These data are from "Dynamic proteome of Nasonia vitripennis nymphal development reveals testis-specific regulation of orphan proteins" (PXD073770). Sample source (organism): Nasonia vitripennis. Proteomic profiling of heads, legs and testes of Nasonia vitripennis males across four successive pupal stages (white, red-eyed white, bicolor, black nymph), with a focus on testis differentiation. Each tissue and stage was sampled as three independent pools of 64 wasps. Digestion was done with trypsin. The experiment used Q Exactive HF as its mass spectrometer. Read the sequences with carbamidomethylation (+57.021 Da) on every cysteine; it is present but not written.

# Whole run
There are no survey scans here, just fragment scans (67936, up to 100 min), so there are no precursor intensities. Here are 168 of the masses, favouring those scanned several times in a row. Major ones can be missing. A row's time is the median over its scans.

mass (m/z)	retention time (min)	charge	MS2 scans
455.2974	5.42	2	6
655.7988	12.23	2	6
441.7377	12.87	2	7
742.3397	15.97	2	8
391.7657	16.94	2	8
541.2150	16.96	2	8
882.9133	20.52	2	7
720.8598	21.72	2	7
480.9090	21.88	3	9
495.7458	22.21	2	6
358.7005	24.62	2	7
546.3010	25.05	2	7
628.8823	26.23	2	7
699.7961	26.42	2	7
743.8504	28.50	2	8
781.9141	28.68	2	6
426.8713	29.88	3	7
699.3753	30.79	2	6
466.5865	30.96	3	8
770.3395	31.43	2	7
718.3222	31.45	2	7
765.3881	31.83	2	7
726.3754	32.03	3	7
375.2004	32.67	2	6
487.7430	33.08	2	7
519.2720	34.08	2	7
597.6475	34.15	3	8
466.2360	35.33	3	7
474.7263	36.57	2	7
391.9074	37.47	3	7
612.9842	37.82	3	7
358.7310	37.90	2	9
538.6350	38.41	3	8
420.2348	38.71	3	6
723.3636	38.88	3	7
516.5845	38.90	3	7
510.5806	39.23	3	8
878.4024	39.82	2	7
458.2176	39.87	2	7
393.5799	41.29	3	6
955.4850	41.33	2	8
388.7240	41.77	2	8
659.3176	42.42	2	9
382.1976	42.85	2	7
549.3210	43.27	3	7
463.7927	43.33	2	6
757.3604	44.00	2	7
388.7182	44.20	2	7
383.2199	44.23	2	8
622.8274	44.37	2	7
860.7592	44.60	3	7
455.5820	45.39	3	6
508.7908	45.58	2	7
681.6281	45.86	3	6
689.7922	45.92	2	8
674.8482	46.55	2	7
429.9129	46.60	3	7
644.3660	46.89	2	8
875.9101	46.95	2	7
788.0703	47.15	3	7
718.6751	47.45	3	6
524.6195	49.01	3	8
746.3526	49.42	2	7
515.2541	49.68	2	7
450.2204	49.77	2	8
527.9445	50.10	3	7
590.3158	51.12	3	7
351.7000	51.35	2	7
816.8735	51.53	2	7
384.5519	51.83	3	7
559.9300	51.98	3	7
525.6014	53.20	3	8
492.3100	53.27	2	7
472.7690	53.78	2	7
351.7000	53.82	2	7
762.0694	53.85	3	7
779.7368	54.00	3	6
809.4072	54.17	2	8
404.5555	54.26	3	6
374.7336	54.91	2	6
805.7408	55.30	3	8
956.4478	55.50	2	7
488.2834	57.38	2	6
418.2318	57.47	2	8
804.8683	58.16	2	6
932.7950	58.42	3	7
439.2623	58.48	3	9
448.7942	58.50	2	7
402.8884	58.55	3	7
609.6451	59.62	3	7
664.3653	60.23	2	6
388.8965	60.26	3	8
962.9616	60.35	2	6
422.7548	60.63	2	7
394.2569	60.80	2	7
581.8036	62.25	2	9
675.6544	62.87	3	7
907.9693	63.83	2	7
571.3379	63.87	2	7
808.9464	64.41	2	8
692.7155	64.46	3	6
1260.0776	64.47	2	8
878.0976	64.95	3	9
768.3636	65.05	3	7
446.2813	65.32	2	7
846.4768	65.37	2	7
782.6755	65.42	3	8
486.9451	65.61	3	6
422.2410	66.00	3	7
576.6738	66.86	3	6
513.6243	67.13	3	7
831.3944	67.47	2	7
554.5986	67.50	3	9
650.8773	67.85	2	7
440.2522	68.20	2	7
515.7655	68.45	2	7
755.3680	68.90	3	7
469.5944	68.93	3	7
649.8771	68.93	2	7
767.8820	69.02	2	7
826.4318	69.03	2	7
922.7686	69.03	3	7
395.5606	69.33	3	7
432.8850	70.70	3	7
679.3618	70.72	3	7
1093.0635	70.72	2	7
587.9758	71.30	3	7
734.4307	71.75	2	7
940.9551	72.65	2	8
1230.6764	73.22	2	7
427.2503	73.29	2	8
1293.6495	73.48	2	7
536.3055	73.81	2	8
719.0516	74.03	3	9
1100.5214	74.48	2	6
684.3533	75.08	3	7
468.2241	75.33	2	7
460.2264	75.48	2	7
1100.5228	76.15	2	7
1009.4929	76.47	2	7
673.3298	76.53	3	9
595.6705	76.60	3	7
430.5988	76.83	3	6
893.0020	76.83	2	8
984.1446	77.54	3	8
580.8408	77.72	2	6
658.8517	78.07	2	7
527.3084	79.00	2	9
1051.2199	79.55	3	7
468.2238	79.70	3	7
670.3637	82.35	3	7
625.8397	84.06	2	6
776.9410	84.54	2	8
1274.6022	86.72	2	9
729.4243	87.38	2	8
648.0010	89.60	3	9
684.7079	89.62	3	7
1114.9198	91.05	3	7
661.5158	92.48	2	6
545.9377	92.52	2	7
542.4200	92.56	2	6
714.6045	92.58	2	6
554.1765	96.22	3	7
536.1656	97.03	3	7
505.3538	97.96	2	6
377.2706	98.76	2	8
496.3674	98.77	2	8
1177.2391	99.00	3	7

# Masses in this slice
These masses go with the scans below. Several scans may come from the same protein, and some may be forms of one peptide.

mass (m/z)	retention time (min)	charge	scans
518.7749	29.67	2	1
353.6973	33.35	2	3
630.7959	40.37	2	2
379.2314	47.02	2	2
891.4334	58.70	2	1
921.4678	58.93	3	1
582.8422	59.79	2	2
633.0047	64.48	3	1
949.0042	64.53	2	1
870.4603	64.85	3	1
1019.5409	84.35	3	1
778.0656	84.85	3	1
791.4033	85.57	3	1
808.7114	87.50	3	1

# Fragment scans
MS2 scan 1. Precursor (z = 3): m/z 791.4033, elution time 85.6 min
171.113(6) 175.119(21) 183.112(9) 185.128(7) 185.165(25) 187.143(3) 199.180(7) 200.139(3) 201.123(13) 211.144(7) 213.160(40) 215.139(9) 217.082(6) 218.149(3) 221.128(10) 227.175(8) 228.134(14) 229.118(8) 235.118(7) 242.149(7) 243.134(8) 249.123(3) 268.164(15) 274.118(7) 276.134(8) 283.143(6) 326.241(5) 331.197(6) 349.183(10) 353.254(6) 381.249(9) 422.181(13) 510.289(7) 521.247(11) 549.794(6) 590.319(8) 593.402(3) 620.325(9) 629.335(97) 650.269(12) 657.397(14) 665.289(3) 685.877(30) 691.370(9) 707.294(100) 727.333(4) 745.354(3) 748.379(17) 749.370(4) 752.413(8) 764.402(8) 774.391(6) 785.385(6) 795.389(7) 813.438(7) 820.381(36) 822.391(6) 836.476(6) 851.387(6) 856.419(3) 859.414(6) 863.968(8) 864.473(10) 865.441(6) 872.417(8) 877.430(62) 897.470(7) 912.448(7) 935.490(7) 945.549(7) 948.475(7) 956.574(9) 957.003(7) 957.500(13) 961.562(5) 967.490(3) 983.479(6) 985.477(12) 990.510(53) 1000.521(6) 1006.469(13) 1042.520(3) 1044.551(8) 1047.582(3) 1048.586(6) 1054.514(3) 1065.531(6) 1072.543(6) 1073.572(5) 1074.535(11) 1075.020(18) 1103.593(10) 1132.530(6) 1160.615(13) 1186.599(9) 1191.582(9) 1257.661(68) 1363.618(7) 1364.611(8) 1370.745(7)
Leading candidate: GVESSWTVNLINHFMPVNLSK (90%)
Protein: Juvenile hormone esterase binding protein (100116759, A0A7M7LRD8)
Identified fragments:
| m/z | ion |
|---|---|
| 657.397 | y6 |
| 785.385 | precursor-H2O³⁺ |
| 813.438 | y14²⁺ |
| 863.968 | y15²⁺ |
| 864.473 | y15²⁺ iso1 |
| 935.490 | y8 |
| 948.475 | y16-NH3²⁺ |
| 957.003 | y16²⁺ |
| 957.500 | y16²⁺ iso1 |
| 1000.521 | y17²⁺ |
| 1072.543 | y9 |
| 1186.599 | b11 |
Probably co-isolated: LVLPGILEQVVSCR [z=2] - y1 175.119, b2 213.160, b3 326.241, y3 422.181, y4 521.247, b6 593.402, y11 1257.661, y12 1370.745

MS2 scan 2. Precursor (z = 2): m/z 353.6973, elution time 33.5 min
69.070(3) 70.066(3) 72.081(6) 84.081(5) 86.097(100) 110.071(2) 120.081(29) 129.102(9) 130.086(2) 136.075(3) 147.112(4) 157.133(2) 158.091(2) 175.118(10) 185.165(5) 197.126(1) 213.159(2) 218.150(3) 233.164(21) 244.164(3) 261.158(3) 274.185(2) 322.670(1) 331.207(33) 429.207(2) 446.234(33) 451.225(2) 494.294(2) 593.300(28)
Leading candidate: LGFAGNK (70%); else LFGAGNK (5%)
Protein: Actin-related protein 3 (100124233, A0A7M7HC94), if the peptide is right
Identified fragments (best match):
| m/z | ion |
|---|---|
| 84.081 | K-NH3 immonium |
| 86.097 | L/I immonium |
| 120.081 | F immonium |
| 129.102 | y1-H2O |
| 130.086 | y1-NH3 |
| 147.112 | y1 |
| 261.158 | y2 |
| 446.234 | b5 |
| 593.300 | y6 |

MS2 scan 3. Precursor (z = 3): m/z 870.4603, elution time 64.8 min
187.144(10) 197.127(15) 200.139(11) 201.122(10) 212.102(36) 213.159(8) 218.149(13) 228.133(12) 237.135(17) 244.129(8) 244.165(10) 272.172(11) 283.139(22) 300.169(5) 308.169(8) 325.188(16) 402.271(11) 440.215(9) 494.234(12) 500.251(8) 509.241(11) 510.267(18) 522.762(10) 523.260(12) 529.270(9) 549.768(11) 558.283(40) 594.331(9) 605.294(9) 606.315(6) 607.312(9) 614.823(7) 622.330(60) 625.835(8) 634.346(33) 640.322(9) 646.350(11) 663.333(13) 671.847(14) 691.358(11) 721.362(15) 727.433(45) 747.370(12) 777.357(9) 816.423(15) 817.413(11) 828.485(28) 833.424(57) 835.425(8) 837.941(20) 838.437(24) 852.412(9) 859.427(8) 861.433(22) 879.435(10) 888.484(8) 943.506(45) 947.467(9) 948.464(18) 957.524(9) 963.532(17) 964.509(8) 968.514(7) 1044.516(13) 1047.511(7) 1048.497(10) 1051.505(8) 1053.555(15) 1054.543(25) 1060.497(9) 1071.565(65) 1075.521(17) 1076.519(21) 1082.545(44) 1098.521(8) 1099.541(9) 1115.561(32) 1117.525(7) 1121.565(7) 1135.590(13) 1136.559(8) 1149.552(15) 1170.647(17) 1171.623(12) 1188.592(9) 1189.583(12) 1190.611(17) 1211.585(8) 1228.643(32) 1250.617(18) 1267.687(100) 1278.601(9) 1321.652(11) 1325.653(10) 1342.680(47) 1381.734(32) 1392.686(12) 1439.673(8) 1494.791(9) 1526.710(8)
Leading candidate: VHASNLPNPNALNPVQDTPEVALAK (99%)
Protein: Cuticle protein 6 (A0A7M7QC14)
Identified fragments:
| m/z | ion |
|---|---|
| 197.127 | int PV |
| 200.139 | y2-H2O |
| 201.122 | y2-NH3 |
| 212.102 | int PN |
| 218.149 | y2 |
| 228.133 | int NL |
| 237.135 | b2 |
| 283.139 | int PNA |
| 308.169 | b3 |
| 325.188 | int NLP |
| 402.271 | y4 |
| 440.215 | int PVQD |
| 494.234 | int PNPNA |
| 509.241 | b5 |
| 510.267 | int PNALN |
| 522.762 | b10²⁺ |
| 523.260 | b10²⁺ iso1 |
| 549.768 | b11-NH3²⁺ |
| 558.283 | b11²⁺ |
| 594.331 | a6 |
| 605.294 | b6-NH3 |
| 606.315 | b12-NH3²⁺ |
| 614.823 | b12²⁺ |
| 622.330 | b6 |
| 625.835 | y12-NH3²⁺ |
| 634.346 | y12²⁺ |
| 663.333 | b13-NH3²⁺ |
| 671.847 | b13²⁺ |
| 691.358 | y13²⁺ |
| 727.433 | y7 |
| 828.485 | y8 |
| 833.424 | b8 |
| 943.506 | y9 |
| 1044.516 | b10 |
| 1053.555 | y10-H2O |
| 1054.543 | y10-NH3 |
| 1071.565 | y10 |
| 1098.521 | b11-NH3 |
| 1115.561 | b11 |
| 1170.647 | y11 |
| 1228.643 | b12 |
| 1267.687 | y12 |
| 1325.653 | b13-NH3 |
| 1342.680 | b13 |
| 1381.734 | y13 |

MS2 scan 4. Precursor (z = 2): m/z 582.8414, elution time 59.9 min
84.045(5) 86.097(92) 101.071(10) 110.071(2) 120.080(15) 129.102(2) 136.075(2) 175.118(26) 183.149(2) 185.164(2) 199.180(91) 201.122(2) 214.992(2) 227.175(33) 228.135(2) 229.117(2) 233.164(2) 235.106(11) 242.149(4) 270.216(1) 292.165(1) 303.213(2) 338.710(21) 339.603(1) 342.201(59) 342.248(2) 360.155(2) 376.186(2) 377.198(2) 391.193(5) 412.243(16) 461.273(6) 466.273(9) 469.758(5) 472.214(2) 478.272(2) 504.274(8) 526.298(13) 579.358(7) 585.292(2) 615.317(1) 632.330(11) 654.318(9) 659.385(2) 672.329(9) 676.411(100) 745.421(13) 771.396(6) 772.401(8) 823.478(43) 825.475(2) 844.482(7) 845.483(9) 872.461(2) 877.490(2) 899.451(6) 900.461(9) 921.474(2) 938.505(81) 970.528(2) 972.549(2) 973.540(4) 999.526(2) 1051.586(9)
Leading candidate: unassigned
Seems to contain ions of: ERADLSVQVIQLSER [z=3] - y1 175.118, y3 391.193, b4 472.214, y4 504.274, b6 672.329, y6 745.421, b7 771.396, y8 972.549

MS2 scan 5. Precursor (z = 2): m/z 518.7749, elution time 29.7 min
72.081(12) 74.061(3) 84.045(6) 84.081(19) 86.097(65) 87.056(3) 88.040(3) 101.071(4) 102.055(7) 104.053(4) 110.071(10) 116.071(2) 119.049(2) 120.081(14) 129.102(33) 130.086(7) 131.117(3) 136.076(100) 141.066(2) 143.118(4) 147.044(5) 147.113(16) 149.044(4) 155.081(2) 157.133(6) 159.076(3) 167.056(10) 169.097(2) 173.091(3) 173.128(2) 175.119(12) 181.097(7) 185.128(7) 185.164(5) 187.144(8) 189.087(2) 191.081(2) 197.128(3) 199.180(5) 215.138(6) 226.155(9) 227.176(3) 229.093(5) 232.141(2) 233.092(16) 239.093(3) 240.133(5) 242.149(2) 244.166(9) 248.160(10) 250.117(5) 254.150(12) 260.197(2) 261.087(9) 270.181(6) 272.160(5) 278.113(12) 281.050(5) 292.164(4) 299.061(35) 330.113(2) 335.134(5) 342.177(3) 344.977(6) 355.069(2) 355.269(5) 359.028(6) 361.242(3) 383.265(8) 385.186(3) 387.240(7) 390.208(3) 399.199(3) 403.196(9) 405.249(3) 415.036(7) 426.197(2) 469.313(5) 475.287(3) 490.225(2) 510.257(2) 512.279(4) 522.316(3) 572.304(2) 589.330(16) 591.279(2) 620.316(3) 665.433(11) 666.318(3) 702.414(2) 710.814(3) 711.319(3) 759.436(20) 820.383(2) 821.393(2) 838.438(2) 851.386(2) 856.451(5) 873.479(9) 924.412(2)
Leading candidate: YNGINNITK (99%)
Protein: Actin-related protein 3 (100124233, A0A7M7HC94)
Identified fragments:
| m/z | ion |
|---|---|
| 74.061 | T immonium |
| 84.081 | K-NH3 immonium |
| 86.097 | L/I immonium |
| 87.056 | N immonium |
| 129.102 | y1-H2O |
| 130.086 | y1-NH3 |
| 136.076 | Y immonium |
| 147.113 | y1 |
| 248.160 | y2 |
| 250.117 | a2 |
| 261.087 | b2-NH3 |
| 278.113 | b2 |
| 335.134 | b3 |
| 342.177 | int INN |
| 361.242 | y3 |
| 399.199 | int NGIN |
| 475.287 | y4 |
| 510.257 | precursor-NH3²⁺ |
| 572.304 | y5-NH3 |
| 589.330 | y5 |
| 702.414 | y6 |
| 759.436 | y7 |
| 856.451 | y8-NH3 |
| 873.479 | y8 |

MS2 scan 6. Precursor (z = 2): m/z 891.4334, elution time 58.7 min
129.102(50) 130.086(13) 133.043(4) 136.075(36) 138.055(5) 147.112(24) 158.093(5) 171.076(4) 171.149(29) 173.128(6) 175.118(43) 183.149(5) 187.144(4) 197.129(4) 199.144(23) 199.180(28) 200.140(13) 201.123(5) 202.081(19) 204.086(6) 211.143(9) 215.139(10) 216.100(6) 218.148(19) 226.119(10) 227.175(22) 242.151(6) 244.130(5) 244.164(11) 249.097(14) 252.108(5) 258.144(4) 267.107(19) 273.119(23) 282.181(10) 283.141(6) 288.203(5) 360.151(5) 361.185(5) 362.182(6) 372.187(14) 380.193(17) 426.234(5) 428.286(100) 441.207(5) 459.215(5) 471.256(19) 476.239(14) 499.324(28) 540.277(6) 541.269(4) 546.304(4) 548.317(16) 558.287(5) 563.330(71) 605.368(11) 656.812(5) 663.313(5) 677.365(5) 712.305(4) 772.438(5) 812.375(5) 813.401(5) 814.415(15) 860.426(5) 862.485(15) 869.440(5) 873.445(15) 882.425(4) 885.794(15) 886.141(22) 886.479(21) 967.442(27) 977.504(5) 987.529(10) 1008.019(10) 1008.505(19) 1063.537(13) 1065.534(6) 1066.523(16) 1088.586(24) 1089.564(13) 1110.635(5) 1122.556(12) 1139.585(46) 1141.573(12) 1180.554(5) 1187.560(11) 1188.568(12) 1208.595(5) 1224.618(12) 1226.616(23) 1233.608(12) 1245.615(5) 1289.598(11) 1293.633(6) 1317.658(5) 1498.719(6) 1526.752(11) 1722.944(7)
Leading candidate: no reliable match

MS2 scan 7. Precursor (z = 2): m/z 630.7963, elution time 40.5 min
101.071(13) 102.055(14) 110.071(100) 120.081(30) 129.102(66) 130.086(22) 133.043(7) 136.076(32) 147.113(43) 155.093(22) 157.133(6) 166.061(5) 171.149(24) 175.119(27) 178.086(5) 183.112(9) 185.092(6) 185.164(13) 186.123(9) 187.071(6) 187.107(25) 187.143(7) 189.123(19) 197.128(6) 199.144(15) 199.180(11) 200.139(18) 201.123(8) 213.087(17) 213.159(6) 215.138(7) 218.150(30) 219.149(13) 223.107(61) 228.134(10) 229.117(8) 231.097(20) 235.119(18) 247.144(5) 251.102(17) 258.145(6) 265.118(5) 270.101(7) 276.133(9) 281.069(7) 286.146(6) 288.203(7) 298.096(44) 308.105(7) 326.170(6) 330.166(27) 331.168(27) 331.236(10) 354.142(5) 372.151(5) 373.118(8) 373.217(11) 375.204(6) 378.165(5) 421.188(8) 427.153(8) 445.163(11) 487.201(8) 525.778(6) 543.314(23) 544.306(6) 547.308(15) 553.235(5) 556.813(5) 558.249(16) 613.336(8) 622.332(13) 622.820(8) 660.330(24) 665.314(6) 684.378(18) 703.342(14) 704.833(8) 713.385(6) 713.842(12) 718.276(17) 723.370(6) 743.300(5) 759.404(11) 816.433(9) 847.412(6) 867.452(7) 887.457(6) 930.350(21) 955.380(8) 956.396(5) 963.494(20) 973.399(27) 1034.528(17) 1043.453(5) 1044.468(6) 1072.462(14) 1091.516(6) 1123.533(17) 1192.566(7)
Leading candidate: HCFICPDIAK (99%)
Protein: Actin-related protein 3 (100124233, A0A7M7HC94)
Identified fragments:
| m/z | ion |
|---|---|
| 110.071 | H immonium |
| 120.081 | F immonium |
| 129.102 | y1-H2O |
| 130.086 | y1-NH3 |
| 133.043 | C(cam) immonium |
| 147.113 | y1 |
| 200.139 | y2-H2O |
| 201.123 | y2-NH3 |
| 218.150 | y2 |
| 270.101 | a2 |
| 298.096 | b2 |
| 326.170 | int PDI |
| 331.236 | y3 |
| 373.118 | int CPD |
| 421.188 | int CFI |
| 427.153 | b3-H2O |
| 445.163 | b3 |
| 543.314 | y5 |
| 558.249 | b4 |
| 703.342 | y6 |
| 718.276 | b5 |
| 816.433 | y7 |
| 930.350 | b7 |
| 963.494 | y8 |
| 1043.453 | b8 |
| 1123.533 | y9 |

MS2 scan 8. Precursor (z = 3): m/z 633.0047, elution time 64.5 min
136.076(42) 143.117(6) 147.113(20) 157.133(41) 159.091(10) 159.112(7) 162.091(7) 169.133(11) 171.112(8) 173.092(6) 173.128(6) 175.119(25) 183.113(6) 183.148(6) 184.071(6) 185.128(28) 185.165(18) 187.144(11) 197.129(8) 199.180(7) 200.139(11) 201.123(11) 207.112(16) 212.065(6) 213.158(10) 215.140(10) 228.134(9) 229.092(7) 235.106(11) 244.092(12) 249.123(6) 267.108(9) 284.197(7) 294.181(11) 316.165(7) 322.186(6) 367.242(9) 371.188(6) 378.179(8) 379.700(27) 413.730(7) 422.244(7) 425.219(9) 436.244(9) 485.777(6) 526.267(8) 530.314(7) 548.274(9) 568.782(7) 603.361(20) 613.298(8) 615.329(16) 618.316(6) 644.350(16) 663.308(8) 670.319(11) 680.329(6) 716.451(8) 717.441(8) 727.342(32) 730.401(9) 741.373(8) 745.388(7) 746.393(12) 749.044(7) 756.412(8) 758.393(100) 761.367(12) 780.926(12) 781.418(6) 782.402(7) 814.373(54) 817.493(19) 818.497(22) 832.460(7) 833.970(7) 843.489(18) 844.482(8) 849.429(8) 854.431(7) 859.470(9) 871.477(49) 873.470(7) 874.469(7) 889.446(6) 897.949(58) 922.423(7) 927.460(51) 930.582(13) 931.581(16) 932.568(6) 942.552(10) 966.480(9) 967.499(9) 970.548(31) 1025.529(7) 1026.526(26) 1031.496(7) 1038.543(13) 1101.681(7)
Leading candidate: RPLYNNIVLSGGSTMFK (99%)
Protein: Actin-related protein 3 (100124233, A0A7M7HC94)
Identified fragments:
| m/z | ion |
|---|---|
| 136.076 | Y immonium |
| 147.113 | y1 |
| 173.128 | int LS-CO |
| 175.119 | b3-H2O²⁺ |
| 183.113 | int LS-H2O |
| 185.165 | int IV-CO |
| 200.139 | int NI-CO |
| 201.123 | int LS |
| 213.158 | int IV |
| 228.134 | int NI |
| 229.092 | int NN |
| 294.181 | y2 |
| 367.242 | b3 |
| 371.188 | b6-NH3²⁺ |
| 379.700 | b6²⁺ |
| 425.219 | y3 |
| 436.244 | b7²⁺ |
| 485.777 | b8²⁺ |
| 526.267 | y4 |
| 530.314 | b4 |
| 613.298 | y5 |
| 644.350 | b5 |
| 670.319 | y6 |
| 727.342 | y7 |
| 730.401 | a6 |
| 741.373 | b6-NH3 |
| 758.393 | b6 |
| 814.373 | y8 |
| 871.477 | b7 |
| 927.460 | y9 |
| 942.552 | a8 |
| 970.548 | b8 |
| 1026.526 | y10 |

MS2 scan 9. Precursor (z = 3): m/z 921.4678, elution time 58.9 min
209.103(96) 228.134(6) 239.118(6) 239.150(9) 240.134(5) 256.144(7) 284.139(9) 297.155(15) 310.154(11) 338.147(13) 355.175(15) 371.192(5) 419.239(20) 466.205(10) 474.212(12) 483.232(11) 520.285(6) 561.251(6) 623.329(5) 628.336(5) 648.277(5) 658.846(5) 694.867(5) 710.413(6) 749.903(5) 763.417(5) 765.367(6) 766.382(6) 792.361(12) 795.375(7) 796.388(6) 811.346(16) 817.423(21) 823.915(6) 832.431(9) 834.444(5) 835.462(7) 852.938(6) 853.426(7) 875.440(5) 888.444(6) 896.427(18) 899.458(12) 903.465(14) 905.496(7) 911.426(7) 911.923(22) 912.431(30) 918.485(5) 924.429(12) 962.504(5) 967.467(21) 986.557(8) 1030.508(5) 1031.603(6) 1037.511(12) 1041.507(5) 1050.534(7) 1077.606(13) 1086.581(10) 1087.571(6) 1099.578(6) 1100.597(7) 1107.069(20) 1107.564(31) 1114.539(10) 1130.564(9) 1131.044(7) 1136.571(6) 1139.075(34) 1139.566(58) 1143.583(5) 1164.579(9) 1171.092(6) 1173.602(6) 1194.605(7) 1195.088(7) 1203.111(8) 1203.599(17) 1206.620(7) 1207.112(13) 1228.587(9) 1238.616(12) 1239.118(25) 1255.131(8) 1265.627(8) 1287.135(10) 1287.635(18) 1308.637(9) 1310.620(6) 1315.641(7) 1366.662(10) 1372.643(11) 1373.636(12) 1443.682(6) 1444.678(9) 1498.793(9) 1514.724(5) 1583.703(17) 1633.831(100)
Leading candidate: unidentified
Seems to contain ions of: WPAQPVRPNAQAAGSNFATM(ox)QTPFR [z=3] - b2 284.139, b3 355.175, y3 419.239, b4 483.232, y4 520.285, b7 835.462, y7 896.427, y8 967.467, y9 1114.539

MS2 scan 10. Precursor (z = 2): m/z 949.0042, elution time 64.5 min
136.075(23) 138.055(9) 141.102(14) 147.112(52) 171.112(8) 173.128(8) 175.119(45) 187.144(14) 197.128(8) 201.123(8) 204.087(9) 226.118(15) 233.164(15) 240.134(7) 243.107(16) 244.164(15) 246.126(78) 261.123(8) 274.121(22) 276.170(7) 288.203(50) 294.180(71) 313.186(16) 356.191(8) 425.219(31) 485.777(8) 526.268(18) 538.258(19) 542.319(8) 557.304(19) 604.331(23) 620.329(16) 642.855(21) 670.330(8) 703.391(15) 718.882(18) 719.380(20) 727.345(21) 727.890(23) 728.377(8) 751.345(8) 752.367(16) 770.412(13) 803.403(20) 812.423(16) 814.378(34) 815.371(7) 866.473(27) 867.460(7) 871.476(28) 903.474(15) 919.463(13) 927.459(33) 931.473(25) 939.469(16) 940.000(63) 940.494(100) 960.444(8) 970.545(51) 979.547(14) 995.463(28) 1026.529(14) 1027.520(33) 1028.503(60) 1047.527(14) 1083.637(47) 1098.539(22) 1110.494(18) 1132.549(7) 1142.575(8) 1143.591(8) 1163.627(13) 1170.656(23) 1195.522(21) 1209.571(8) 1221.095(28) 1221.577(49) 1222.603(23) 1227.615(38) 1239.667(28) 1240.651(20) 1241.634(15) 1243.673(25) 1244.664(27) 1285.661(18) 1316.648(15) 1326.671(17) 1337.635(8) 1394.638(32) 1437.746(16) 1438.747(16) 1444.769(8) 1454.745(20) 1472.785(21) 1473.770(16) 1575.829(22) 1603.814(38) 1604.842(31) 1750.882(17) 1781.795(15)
The same neutral mass as scan 8, in a different charge state and at about the same time. Shared peaks include scan 8's y2, y3, y4, y6, y7, y8, y9 and y10.
Leading candidate: RPLYNNIVLSGGSTMFK (99%)
Protein: Actin-related protein 3 (100124233, A0A7M7HC94)
Identified fragments:
| m/z | ion |
|---|---|
| 136.075 | Y immonium |
| 147.112 | y1 |
| 276.170 | y2-H2O |
| 294.180 | y2 |
| 425.219 | y3 |
| 485.777 | b8²⁺ |
| 526.268 | y4 |
| 542.319 | b9²⁺ |
| 642.855 | b12²⁺ |
| 670.330 | y6 |
| 727.345 | y7 |
| 727.890 | b14-H2O²⁺ |
| 728.377 | b14-NH3²⁺ |
| 814.378 | y8 |
| 871.476 | b7 |
| 927.459 | y9 |
| 940.000 | precursor-H2O²⁺ |
| 940.494 | precursor-NH3²⁺ |
| 970.545 | b8 |
| 1026.529 | y10 |
| 1083.637 | b9 |
| 1170.656 | b10 |
| 1472.785 | b14 |
| 1575.829 | a15 |
| 1603.814 | b15 |
| 1750.882 | b16 |

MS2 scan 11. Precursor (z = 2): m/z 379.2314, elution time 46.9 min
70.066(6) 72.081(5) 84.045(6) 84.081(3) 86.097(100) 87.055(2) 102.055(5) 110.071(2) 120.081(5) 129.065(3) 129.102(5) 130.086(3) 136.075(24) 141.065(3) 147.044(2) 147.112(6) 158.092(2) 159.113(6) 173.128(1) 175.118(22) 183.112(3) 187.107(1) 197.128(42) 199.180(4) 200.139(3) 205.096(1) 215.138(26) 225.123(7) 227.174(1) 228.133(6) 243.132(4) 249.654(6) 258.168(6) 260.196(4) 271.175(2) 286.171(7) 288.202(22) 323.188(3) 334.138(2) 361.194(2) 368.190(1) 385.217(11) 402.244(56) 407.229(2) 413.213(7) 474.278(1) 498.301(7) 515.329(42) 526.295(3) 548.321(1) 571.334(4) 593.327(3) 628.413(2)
Leading candidate: unknown

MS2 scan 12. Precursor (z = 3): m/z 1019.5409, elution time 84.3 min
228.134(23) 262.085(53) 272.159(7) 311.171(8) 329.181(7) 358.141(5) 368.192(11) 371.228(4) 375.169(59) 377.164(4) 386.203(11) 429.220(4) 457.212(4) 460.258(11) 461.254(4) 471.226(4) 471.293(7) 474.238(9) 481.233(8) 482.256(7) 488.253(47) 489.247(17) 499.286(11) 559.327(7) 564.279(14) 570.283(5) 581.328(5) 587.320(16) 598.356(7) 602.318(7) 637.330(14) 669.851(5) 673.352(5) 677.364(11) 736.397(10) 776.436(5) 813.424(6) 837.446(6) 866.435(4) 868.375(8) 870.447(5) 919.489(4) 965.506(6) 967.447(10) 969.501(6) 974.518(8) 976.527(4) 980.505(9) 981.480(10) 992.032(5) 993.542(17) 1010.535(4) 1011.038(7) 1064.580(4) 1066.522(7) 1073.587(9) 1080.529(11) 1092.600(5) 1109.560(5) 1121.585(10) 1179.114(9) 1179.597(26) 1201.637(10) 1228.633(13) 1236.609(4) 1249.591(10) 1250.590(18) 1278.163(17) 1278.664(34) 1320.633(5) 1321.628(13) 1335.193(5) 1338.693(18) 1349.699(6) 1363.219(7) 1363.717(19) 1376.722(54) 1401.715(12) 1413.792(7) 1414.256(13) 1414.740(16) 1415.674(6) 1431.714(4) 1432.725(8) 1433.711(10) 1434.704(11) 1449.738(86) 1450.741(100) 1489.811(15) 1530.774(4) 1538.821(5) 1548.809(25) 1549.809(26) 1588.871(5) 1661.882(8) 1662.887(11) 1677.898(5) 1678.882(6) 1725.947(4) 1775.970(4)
Leading candidate: NLTGIVVDSGDGVTHVIPVAEGFVIGSCIK with an M+3 precursor (99%)
Protein: Actin-related protein 3 (100124233, A0A7M7HC94)
Identified fragments:
| m/z | ion |
|---|---|
| 228.134 | b2 |
| 272.159 | int LTG |
| 311.171 | b3-H2O |
| 329.181 | b3 |
| 368.192 | b4-H2O |
| 371.228 | int TGIV |
| 386.203 | b4 |
| 471.293 | a5 |
| 482.256 | b5-NH3 |
| 489.247 | y4-H2O |
| 499.286 | b5 |
| 564.279 | y5 |
| 581.328 | b6-NH3 |
| 598.356 | b6 |
| 677.364 | y6 |
| 736.397 | y14-H2O²⁺ |
| 776.436 | y7 |
| 980.505 | y9 |
| 992.032 | y19²⁺ |
| 1109.560 | y10 |
| 1121.585 | y22²⁺ |
| 1179.114 | y23²⁺ |
| 1228.633 | y24²⁺ |
| 1278.163 | y25²⁺ |
| 1278.664 | y25²⁺ iso1 |
| 1363.219 | y27²⁺ |
| 1363.717 | y27²⁺ iso1 |
| 1376.722 | y13 |
| 1489.811 | y14 |
| 1588.871 | y15 |
| 1677.898 | b17 |
| 1725.947 | y16 |

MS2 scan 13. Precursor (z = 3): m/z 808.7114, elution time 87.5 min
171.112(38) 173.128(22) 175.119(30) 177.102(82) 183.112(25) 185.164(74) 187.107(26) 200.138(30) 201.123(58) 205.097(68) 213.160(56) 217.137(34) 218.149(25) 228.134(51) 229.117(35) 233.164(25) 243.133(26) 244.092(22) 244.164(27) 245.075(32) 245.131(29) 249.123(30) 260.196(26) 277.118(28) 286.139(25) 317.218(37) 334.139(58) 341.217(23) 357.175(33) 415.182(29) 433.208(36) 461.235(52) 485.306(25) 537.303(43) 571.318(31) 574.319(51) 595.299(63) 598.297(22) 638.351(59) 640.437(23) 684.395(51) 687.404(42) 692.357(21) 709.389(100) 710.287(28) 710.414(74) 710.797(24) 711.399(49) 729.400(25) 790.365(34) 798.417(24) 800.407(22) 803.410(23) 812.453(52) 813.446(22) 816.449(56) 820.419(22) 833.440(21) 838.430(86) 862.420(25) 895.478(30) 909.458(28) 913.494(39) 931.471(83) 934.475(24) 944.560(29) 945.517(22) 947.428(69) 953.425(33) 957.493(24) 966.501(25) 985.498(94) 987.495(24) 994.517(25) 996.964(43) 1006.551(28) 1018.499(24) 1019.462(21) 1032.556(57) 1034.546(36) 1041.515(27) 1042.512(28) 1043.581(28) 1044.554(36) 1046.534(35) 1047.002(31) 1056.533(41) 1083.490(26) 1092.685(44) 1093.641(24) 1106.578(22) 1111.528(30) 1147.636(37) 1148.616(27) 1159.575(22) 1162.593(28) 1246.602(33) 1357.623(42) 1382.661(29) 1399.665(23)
Leading candidate: GIEDLDFYIGDEAFEATGYAVK with an M+1 precursor (95%)
Protein: Actin-related protein 3 (100124233, A0A7M7HC94)
Identified fragments:
| m/z | ion |
|---|---|
| 171.112 | b2 |
| 317.218 | y3 |
| 415.182 | b4 |
| 537.303 | y5 |
| 638.351 | y6 |
| 692.357 | y7-NH3 |
| 709.389 | y7 |
| 790.365 | b7 |
| 820.419 | y8-H2O |
| 838.430 | y8 |
| 953.425 | b8 |
| 985.498 | y9 |
| 1056.533 | y10 |
| 1357.623 | y13 |

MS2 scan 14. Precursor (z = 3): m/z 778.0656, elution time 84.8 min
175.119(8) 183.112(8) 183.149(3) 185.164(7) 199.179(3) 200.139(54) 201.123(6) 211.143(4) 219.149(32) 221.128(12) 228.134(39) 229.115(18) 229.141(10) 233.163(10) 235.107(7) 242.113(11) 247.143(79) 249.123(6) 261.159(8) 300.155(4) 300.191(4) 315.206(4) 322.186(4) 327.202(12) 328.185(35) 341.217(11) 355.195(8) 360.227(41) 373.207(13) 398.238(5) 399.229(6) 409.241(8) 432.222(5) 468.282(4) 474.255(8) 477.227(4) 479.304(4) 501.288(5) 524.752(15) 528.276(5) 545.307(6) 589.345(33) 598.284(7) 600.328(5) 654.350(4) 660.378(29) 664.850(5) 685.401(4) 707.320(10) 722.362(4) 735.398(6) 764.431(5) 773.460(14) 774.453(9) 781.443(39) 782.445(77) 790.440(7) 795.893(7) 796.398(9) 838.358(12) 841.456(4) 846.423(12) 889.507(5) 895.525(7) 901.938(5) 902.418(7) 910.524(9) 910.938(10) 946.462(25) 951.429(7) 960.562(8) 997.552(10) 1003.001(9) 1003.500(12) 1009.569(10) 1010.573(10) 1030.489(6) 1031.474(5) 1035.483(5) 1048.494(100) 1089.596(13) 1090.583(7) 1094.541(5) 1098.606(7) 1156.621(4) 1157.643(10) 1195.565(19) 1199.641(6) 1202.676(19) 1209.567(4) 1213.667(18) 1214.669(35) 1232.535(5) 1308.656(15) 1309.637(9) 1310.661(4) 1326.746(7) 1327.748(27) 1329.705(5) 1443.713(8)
Leading candidate: LDVIAETFDETTSHIAPGIFR (99%)
Protein: FAD dependent oxidoreductase domain-containing protein (A0A7M7Q4I0)
Identified fragments:
| m/z | ion |
|---|---|
| 175.119 | y1 |
| 201.123 | a2 |
| 229.115 | b2 |
| 300.191 | a3 |
| 322.186 | y2 |
| 328.185 | b3 |
| 589.345 | y5 |
| 600.328 | y11²⁺ |
| 660.378 | y6 |
| 664.850 | y12²⁺ |
| 722.362 | y13²⁺ |
| 773.460 | y7 |
| 795.893 | y14²⁺ |
| 796.398 | y14²⁺ iso1 |
| 846.423 | y15²⁺ |
| 901.938 | y16-H2O²⁺ |
| 902.418 | y16-NH3²⁺ |
| 910.524 | y8 |
| 910.938 | y16²⁺ |
| 946.462 | y17²⁺ |
| 997.552 | y9 |
| 1003.001 | y18²⁺ |
| 1003.500 | y18²⁺ iso1 |
| 1098.606 | y10 |
| 1199.641 | y11 |
| 1310.661 | y12-H2O |
| 1443.713 | y13 |
Probably co-isolated: NILGFNIPPLTPEK [z=2] - b2 228.134, b3 341.217, y3 373.207, b4 398.238, y4 474.255, b5 545.307, y7 781.443

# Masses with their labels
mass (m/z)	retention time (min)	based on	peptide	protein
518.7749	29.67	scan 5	YNGINNITK	Actin-related protein 3 (A0A7M7HC94)
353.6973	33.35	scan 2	LGFAGNK (uncertain)	Actin-related protein 3 (A0A7M7HC94), if the peptide is right
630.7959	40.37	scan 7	HCFICPDIAK	Actin-related protein 3 (A0A7M7HC94)
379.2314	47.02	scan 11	unassigned	-
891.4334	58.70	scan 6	unassigned	-
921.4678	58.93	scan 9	unassigned	-
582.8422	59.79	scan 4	unassigned	-
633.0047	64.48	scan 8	RPLYNNIVLSGGSTMFK	Actin-related protein 3 (A0A7M7HC94)
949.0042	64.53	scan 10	RPLYNNIVLSGGSTMFK	Actin-related protein 3 (A0A7M7HC94)
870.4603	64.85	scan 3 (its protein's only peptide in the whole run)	VHASNLPNPNALNPVQDTPEVALAK	Cuticle protein 6 (A0A7M7QC14) (rests on one peptide)
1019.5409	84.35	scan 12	NLTGIVVDSGDGVTHVIPVAEGFVIGSCIK with an M+3 precursor	Actin-related protein 3 (A0A7M7HC94)
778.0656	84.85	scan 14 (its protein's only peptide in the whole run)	LDVIAETFDETTSHIAPGIFR	FAD dependent oxidoreductase domain-containing protein (A0A7M7Q4I0) (rests on one peptide)
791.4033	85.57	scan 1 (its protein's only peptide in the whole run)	GVESSWTVNLINHFMPVNLSK	Juvenile hormone esterase binding protein (A0A7M7LRD8) (rests on one peptide)
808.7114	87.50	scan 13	GIEDLDFYIGDEAFEATGYAVK with an M+1 precursor	Actin-related protein 3 (A0A7M7HC94)

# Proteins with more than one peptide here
- Scans 5, 7, 8, 10, 12 and 13: 5 peptides of Actin-related protein 3 (100124233, A0A7M7HC94). These scans cover residues 53-74, 161-190, 230-239, 254-262 and 311-327 of its 416 residues. Scan 2 may belong here too.